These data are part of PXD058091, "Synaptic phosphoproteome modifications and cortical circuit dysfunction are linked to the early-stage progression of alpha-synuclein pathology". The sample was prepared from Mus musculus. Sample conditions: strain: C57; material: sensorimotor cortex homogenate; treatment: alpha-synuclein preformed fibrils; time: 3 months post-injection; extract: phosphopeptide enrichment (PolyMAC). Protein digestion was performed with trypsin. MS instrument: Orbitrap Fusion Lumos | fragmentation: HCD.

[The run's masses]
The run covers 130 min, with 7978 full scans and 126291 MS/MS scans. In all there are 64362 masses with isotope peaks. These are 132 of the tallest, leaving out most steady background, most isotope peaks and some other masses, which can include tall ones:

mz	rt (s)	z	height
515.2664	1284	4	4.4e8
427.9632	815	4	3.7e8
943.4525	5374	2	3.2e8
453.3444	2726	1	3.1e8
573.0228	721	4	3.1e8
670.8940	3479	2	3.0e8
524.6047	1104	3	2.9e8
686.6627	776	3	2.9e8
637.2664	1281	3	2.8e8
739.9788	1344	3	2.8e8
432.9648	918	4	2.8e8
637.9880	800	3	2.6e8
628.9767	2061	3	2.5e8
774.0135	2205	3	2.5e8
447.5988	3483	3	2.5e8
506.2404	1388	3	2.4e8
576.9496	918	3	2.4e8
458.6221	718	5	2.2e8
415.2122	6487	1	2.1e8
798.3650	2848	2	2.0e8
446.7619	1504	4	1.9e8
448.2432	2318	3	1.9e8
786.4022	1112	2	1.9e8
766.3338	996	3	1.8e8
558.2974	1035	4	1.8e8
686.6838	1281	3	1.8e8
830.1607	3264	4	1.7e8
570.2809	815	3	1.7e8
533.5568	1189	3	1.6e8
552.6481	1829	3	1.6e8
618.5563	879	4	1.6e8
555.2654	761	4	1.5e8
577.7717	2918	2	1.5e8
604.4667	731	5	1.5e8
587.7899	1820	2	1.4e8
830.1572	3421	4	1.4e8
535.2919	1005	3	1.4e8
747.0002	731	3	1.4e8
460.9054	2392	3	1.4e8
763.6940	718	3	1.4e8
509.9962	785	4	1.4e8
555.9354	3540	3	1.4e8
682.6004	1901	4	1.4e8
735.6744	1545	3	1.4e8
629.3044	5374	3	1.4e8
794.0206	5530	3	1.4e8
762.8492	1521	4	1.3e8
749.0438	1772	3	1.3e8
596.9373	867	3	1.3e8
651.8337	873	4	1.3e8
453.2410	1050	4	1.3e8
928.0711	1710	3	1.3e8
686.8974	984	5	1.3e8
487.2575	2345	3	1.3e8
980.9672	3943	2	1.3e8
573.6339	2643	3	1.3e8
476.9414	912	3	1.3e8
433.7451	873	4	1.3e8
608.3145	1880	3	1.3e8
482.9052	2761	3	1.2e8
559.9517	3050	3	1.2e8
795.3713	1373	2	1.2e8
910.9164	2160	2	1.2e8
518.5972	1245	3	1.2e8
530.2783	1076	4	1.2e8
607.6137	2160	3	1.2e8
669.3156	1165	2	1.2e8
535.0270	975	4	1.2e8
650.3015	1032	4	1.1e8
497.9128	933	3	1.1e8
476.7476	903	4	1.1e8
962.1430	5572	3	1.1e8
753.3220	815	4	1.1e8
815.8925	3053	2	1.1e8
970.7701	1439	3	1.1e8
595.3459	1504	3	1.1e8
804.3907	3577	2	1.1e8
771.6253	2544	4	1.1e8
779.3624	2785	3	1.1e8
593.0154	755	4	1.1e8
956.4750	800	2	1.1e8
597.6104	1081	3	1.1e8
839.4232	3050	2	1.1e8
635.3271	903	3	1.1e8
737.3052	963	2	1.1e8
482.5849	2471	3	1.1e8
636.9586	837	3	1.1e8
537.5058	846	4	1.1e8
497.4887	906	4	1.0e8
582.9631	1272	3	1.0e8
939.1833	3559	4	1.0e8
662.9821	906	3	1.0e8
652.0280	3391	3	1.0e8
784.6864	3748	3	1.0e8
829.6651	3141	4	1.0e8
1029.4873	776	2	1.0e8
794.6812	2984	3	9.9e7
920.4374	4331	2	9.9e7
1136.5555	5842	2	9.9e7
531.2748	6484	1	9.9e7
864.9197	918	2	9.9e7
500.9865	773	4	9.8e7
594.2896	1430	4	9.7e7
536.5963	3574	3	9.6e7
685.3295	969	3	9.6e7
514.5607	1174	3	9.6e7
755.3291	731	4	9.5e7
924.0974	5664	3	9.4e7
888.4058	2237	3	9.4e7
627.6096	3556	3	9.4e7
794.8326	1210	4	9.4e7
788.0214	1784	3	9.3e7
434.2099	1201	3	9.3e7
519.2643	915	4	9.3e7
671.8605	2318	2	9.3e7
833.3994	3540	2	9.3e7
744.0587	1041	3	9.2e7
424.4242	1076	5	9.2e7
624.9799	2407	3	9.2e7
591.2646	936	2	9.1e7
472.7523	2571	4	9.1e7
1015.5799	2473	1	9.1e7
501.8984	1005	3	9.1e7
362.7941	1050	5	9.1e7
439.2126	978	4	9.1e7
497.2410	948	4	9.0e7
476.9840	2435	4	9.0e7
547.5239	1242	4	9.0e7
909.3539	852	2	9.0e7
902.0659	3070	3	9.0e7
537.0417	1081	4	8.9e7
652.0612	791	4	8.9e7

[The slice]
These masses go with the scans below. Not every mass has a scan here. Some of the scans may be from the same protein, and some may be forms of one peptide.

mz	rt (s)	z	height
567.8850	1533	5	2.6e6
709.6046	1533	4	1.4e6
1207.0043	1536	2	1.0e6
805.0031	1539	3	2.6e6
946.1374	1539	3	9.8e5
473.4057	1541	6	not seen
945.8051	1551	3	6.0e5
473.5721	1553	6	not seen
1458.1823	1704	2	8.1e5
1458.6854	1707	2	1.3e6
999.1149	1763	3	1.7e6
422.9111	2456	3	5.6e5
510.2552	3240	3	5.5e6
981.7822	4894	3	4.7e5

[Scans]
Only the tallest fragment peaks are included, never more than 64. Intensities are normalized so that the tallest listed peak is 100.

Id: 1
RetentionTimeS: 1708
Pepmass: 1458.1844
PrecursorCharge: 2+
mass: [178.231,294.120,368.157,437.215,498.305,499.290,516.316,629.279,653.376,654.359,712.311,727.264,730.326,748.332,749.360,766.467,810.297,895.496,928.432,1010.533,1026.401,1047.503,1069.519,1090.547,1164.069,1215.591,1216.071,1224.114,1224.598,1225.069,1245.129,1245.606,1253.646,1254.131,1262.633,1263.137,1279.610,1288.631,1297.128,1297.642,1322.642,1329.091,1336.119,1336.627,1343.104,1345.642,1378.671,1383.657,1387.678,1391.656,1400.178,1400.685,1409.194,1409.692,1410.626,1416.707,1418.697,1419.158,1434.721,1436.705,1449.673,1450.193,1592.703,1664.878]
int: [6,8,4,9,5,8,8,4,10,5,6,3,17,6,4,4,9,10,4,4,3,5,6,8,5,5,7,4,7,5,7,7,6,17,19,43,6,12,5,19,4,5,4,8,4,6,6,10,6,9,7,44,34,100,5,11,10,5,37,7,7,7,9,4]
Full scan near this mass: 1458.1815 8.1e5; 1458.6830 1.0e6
Ion assignments: 516.316 (y4), 653.376 (y5), 766.467 (y6), 895.496 (y7), 1010.533 (y8), 1434.721 (y12), 1262.633 (y22++), 727.264 (b6), 1026.401 (b9), 498.305 (y4-H2O), 499.290 (y4-NH3), 1416.707 (y12-H2O), 1253.646 (y22-H2O++), 1254.131 (y22-NH3++), 1297.128 (y23-H3PO4++), 294.120 (b3-H3PO4), 629.279 (b6-H3PO4), 730.326 (b7-H3PO4), 810.297 (b7-H2O), 928.432 (b9-H3PO4), 1383.657 (b13-H3PO4), 1215.591 (b22-H3PO4++), 1279.610 (b23-H3PO4++), 1336.119 (b24-H3PO4++), 1409.194 (precursor-H3PO4++), 1449.673 (precursor-NH3++), 437.215 (int PTHT), 1263.137 (y22++ isotope), 1336.627 (b24-H3PO4++ isotope), 1409.692 (precursor-H3PO4++ isotope)
Possible identities:
* SHS(ph)PTHTPTPETKPPTEDELHQQIK: likely
* S(ph)HSPTHTPTPETKPPTEDELHQQIK: long shot
Source protein: Regulator of G-protein signaling 7 (Rgs7, O54829)

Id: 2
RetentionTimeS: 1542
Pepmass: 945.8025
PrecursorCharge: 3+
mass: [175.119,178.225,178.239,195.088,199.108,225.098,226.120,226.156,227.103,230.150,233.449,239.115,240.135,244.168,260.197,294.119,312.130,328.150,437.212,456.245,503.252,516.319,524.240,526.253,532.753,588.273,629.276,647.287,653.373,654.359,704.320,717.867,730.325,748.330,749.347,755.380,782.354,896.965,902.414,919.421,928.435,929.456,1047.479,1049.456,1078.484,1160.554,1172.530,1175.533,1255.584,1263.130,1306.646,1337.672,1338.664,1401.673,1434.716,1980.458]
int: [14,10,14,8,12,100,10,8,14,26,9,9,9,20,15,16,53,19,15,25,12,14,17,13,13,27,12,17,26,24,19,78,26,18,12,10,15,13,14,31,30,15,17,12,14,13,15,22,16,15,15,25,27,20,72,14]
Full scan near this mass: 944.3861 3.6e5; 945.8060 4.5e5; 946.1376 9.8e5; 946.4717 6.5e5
Ion assignments: 260.197 (y2), 516.319 (y4), 653.373 (y5), 1337.672 (y11), 1434.716 (y12), 717.867 (y12++), 896.965 (y15++), 225.098 (b2), 312.130 (b3), 647.287 (b6), 748.330 (b7), 1172.530 (b11), 1401.673 (b13), 1160.554 (b21++), 294.119 (b3-H2O), 629.276 (b6-H2O), 730.325 (b7-H2O), 928.435 (b9-H2O), 1255.584 (b12-H2O), 199.108 (int PT), 226.156 (int KP), 227.103 (int PE), 230.150 (int TK), 239.115 (int TH), 328.150 (int TPE), 437.212 (int PTHT), 456.245 (int PETK), 526.253 (int PTPET), 1338.664 (y11 isotope)
Possible identities:
* SHSPTHTPTPETKPPTEDELHQQIK: very likely
Source protein: Regulator of G-protein signaling 7 (Rgs7, O54829)

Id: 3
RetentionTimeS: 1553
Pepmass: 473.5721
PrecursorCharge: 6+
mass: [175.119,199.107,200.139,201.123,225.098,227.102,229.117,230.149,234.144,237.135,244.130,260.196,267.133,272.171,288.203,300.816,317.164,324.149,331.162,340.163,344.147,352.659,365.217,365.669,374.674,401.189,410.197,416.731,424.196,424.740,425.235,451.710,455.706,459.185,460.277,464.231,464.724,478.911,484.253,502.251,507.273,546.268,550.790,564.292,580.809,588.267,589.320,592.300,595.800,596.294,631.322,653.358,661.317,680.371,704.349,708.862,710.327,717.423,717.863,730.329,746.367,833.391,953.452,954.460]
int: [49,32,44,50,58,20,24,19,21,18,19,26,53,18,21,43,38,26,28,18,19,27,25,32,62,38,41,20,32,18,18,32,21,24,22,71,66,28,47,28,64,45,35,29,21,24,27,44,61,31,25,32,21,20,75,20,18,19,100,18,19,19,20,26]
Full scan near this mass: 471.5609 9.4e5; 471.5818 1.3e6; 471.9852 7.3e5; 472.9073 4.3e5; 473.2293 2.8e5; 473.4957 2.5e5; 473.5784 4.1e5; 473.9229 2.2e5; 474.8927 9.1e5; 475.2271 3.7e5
Ion assignments: 260.196 (y2), 717.863 (y12++), 478.911 (y12+++), 225.098 (b2), 324.149 (b6++), 374.674 (b7++), 708.862 (y12-H2O++), 730.329 (b7-H2O), 365.669 (b7-H2O++), 340.163 (int THT)
Possible identities:
* SHSPTHTPTPETKPPTEDELHQQIK picked at isotope +1: toss-up
Source protein: Regulator of G-protein signaling 7 (Rgs7, O54829), if the peptide is right

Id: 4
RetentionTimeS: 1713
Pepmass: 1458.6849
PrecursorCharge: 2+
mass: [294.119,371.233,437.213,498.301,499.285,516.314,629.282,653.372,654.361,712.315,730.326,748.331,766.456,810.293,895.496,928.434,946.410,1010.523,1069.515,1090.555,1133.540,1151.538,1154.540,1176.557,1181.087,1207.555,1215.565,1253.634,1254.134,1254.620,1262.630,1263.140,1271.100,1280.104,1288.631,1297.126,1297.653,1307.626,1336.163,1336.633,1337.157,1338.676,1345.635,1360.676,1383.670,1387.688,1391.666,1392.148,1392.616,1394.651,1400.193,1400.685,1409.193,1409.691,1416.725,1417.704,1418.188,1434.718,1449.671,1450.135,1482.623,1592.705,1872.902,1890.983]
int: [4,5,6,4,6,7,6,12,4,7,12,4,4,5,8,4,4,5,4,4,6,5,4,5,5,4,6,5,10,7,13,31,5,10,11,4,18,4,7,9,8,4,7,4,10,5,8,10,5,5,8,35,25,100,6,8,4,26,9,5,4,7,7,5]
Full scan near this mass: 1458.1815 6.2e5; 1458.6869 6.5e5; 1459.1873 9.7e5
Ion assignments: 516.314 (y4), 653.372 (y5), 766.456 (y6), 895.496 (y7), 1010.523 (y8), 1434.718 (y12), 1262.630 (y22++), 498.301 (y4-H2O), 499.285 (y4-NH3), 1417.704 (y12-NH3), 1253.634 (y22-H2O++), 294.119 (b3-H3PO4), 629.282 (b6-H3PO4), 730.326 (b7-H3PO4), 810.293 (b7-H2O), 1383.670 (b13-H3PO4), 1151.538 (b21-H3PO4++), 1215.565 (b22-H3PO4++), 1409.193 (precursor-H3PO4++), 1449.671 (precursor-NH3++), 437.213 (int PTHT), 1254.134 (y22-H2O++ isotope), 1263.140 (y22++ isotope), 1409.691 (precursor-H3PO4++ isotope)
Possible identities:
* SHS(ph)PTHTPTPETKPPTEDELHQQIK picked at isotope +1: toss-up
* SHSPTHTPT(ph)PETKPPTEDELHQQIK picked at isotope +1: long shot
* S(ph)HSPTHTPTPETKPPTEDELHQQIK picked at isotope +1: long shot
* SHSPTHT(ph)PTPETKPPTEDELHQQIK picked at isotope +1: long shot
Source protein: Regulator of G-protein signaling 7 (Rgs7, O54829)

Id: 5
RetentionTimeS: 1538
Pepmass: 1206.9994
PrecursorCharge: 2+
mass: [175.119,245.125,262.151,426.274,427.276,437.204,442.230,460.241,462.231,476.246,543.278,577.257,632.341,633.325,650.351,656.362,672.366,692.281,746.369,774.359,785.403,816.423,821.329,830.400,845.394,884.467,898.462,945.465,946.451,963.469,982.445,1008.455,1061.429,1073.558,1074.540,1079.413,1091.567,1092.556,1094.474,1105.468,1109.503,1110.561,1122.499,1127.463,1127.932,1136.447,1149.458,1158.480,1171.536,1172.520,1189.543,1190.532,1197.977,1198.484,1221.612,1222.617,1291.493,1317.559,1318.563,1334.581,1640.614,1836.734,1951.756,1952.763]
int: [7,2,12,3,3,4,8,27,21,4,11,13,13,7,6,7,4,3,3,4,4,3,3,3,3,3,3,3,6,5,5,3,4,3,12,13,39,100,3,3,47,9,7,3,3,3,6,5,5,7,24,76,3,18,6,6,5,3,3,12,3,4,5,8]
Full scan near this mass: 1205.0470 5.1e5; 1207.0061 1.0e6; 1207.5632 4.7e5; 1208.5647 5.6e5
Ion assignments: 175.119 (y1), 262.151 (y2), 462.231 (y4), 577.257 (y5), 692.281 (y6), 821.329 (y7), 1079.413 (y9), 1291.493 (y11), 774.359 (b7), 845.394 (b8), 1008.455 (b9), 1122.499 (b10), 1334.581 (b12), 1836.734 (b16), 1951.756 (b17), 245.125 (y2-NH3), 1105.468 (b10-NH3), 1317.559 (b12-NH3), 1198.484 (precursor-NH3++), 1318.563 (b12-NH3 isotope), 1952.763 (b17 isotope)
Possible identities:
* RASVC(cam)AEAYNPDEEEDDAESR: near certain
Source protein: cAMP-dependent protein kinase type II-beta regulatory subunit (Prkar2b, P31324)

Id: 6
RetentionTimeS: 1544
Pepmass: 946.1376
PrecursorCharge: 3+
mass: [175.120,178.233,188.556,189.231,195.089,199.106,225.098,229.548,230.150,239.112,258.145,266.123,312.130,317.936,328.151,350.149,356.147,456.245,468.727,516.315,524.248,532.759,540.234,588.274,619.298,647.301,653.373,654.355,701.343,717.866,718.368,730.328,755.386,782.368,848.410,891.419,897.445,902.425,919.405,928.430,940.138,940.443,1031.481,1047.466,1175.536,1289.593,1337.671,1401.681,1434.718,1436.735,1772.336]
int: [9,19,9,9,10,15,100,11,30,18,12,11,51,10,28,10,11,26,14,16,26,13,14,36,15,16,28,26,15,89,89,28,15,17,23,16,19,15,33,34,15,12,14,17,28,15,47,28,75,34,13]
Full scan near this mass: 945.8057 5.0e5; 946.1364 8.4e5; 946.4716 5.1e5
Ion assignments: 516.315 (y4), 653.373 (y5), 1337.671 (y11), 1434.718 (y12), 717.866 (y12++), 225.098 (b2), 312.130 (b3), 1401.681 (b13), 701.343 (b13++), 730.328 (b7-H2O), 928.430 (b9-H2O), 199.106 (int PT), 230.150 (int TK), 239.112 (int TH), 266.123 (int HQ), 328.151 (int TPE), 456.245 (int PETK), 540.234 (int PPTED), 718.368 (y12++ isotope)
Possible identities:
* SHSPTHTPTPETKPPTEDELHQQIK picked at isotope +1: very likely
Source protein: Regulator of G-protein signaling 7 (Rgs7, O54829)

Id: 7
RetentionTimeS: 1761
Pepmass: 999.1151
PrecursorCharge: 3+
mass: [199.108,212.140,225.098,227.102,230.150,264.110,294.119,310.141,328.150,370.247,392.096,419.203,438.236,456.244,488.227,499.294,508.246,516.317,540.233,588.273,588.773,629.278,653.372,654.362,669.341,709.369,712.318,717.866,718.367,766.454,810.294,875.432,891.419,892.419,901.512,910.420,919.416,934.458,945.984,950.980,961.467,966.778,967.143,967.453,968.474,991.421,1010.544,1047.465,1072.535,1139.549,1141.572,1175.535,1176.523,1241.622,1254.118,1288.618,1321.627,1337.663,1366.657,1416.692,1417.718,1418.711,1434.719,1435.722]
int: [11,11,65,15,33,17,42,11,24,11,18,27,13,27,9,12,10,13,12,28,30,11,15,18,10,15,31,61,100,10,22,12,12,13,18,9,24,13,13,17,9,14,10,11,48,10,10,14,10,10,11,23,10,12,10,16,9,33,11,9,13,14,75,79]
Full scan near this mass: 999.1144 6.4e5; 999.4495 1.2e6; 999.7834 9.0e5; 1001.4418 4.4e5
Against scan 2, the neutral mass is about 159.94 Da heavier. Shared peaks include scan 2's b2, y4, y5, y11, y12 and y12++.
Ion assignments: 516.317 (y4), 653.372 (y5), 766.454 (y6), 1010.544 (y8), 1139.549 (y9), 1337.663 (y11), 669.341 (y11++), 1434.719 (y12), 717.866 (y12++), 1254.118 (y21++), 225.098 (b2), 392.096 (b3), 370.247 (y3-H2O), 499.294 (y4-NH3), 1416.692 (y12-H2O), 1417.718 (y12-NH3), 294.119 (b3-H3PO4), 629.278 (b6-H3PO4), 810.294 (b7-H3PO4), 310.141 (int TPE-H2O), 328.150 (int TPE), 456.244 (int PETK), 540.233 (int PPTED), 718.367 (y12++ isotope), 1418.711 (y12-NH3 isotope), 1435.722 (y12 isotope)
Possible identities:
* SHS(ph)PTHT(ph)PTPETKPPTEDELHQQIK: likely
* SHS(ph)PTHTPT(ph)PETKPPTEDELHQQIK: long shot
Source protein: Regulator of G-protein signaling 7 (Rgs7, O54829)

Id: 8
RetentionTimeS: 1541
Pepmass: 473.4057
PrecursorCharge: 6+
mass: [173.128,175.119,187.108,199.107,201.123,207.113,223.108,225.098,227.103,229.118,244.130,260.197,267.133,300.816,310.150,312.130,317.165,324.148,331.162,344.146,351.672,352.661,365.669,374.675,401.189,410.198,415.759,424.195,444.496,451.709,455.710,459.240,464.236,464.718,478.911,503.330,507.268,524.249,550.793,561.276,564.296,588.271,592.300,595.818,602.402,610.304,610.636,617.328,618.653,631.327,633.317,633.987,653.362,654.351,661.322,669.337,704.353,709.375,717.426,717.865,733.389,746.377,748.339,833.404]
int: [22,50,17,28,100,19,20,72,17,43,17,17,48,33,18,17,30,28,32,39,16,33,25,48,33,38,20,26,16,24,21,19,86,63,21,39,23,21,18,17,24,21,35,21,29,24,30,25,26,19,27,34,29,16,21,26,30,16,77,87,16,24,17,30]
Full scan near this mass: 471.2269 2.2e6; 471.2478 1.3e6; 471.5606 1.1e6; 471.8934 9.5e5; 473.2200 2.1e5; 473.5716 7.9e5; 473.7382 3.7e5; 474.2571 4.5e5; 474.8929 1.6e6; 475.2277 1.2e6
Same neutral mass as scan 2, at another charge and at about the same time. The peaks in common include that scan's b2, b3, b7, y2 and y12++.
Ion assignments: 260.197 (y2), 669.337 (y11++), 717.865 (y12++), 478.911 (y12+++), 225.098 (b2), 312.130 (b3), 324.148 (b6++), 748.339 (b7), 374.675 (b7++), 365.669 (b7-H2O++), 464.718 (b9-H2O++), 507.268 (int LHQQ)
Possible identities:
* SHSPTHTPTPETKPPTEDELHQQIK: very likely
Source protein: Regulator of G-protein signaling 7 (Rgs7, O54829)

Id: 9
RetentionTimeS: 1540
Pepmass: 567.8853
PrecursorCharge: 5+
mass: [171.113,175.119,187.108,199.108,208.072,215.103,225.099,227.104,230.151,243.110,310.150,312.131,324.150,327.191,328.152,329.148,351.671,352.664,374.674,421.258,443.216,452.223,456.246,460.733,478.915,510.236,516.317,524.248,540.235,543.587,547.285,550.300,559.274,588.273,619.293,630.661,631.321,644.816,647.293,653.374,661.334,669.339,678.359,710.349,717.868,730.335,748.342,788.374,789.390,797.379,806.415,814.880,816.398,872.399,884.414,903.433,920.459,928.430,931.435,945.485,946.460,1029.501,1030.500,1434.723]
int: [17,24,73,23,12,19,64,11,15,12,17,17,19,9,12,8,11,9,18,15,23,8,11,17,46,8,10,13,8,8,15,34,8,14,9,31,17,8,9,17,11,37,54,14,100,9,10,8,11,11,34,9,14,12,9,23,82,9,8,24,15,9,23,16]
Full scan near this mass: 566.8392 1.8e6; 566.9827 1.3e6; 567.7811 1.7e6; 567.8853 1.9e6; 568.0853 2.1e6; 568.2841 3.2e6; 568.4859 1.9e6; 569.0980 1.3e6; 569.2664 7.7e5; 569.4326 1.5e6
Same neutral mass as scan 8, at another charge and at about the same time. The peaks in common include that scan's b2, b3, b6++, b7, b7++, y11++, y12++ and y12+++.
Ion assignments: 516.317 (y4), 653.374 (y5), 327.191 (y5++), 669.339 (y11++), 1434.723 (y12), 717.868 (y12++), 478.915 (y12+++), 945.485 (y16++), 630.661 (y16+++), 225.099 (b2), 312.131 (b3), 510.236 (b5), 647.293 (b6), 324.150 (b6++), 748.342 (b7), 374.674 (b7++), 730.335 (b7-H2O), 928.430 (b9-H2O), 789.390 (b15-H2O++), 619.293 (a6), 328.152 (int TPE), 456.246 (int PETK), 540.235 (int PPTED)
Possible identities:
* SHSPTHTPTPETKPPTEDELHQQIK: very likely
Source protein: Regulator of G-protein signaling 7 (Rgs7, O54829)

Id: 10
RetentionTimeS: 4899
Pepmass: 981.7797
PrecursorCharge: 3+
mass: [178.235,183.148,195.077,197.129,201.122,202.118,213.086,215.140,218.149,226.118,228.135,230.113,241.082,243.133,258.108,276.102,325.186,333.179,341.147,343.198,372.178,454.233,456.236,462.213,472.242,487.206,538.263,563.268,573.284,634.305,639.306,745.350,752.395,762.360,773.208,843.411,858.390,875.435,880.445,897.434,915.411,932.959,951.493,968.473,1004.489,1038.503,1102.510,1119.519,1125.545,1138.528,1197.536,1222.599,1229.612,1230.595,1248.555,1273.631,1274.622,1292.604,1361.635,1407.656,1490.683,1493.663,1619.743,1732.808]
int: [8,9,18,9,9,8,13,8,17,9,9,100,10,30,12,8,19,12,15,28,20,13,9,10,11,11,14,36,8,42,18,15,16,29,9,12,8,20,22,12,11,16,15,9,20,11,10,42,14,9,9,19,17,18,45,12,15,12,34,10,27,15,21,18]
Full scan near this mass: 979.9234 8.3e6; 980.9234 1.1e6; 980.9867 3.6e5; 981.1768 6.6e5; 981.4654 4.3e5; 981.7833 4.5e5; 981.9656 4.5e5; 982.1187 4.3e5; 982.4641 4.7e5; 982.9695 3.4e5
Ion assignments: 226.118 (y3++), 538.263 (y4), 639.306 (y5), 752.395 (y6), 880.445 (y7), 951.493 (y8), 1038.503 (y9), 1222.599 (y11), 915.411 (b8), 1125.545 (b10), 1493.663 (y14-H3PO4)
Possible identities:
* TGLEQEEQPLNLSDS(ph)PSSAQLTSEFR: likely
* TGLEQEEQPLNLS(ph)DSPSSAQLTSEFR: long shot
Source protein: Nucleolar protein 4 (Nol4, P60954)

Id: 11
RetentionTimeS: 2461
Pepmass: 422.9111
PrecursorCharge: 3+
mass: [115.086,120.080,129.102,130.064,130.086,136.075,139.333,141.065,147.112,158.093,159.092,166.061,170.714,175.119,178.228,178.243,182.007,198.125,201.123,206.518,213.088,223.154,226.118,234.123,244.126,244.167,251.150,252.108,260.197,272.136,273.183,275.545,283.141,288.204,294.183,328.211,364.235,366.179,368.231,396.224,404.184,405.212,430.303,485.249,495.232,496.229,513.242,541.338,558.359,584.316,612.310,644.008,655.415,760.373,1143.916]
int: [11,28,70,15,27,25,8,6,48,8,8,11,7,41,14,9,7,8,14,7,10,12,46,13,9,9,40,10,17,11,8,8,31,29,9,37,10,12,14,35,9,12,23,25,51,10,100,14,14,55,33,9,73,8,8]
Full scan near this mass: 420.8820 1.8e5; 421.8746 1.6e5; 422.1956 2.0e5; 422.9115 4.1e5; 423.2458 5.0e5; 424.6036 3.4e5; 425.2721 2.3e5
Ion assignments: 147.112 (y1), 260.197 (y2), 430.303 (y4), 558.359 (y5), 655.415 (y6), 328.211 (y6++), 272.136 (b2), 513.242 (b5), 612.310 (b6), 129.102 (y1-H2O), 130.086 (y1-NH3), 541.338 (y5-NH3), 495.232 (b5-H2O), 485.249 (a5), 584.316 (a6), 283.141 (int PQG), 396.224 (int PQGL)
Possible identities:
* DRGPSVPQGLLK: near certain
Source protein: Leucine-rich repeat-containing protein 40 (Lrrc40, Q9CRC8)

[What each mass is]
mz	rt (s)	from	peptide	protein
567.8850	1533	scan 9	SHSPTHTPTPETKPPTEDELHQQIK	Rgs7
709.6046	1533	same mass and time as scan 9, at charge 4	SHSPTHTPTPETKPPTEDELHQQIK	Rgs7
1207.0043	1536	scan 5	RASVC(cam)AEAYNPDEEEDDAESR	Prkar2b
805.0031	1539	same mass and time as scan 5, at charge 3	RASVC(cam)AEAYNPDEEEDDAESR	Prkar2b
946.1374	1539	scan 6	SHSPTHTPTPETKPPTEDELHQQIK picked at isotope +1	Rgs7
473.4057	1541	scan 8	SHSPTHTPTPETKPPTEDELHQQIK	Rgs7
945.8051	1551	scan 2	SHSPTHTPTPETKPPTEDELHQQIK	Rgs7
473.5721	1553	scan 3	SHSPTHTPTPETKPPTEDELHQQIK picked at isotope +1 (uncertain)	Rgs7, if the peptide is right
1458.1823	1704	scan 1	SHS(ph)PTHTPTPETKPPTEDELHQQIK (site uncertain)	Rgs7
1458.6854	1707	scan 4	SHS(ph)PTHTPTPETKPPTEDELHQQIK picked at isotope +1 (site uncertain)	Rgs7
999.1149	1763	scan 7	SHS(ph)PTHT(ph)PTPETKPPTEDELHQQIK (site uncertain)	Rgs7
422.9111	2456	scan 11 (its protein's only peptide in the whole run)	DRGPSVPQGLLK	Lrrc40 (rests on one peptide)
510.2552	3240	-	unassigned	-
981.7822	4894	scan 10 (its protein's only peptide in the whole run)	TGLEQEEQPLNLSDS(ph)PSSAQLTSEFR (site uncertain)	Nol4 (rests on one peptide)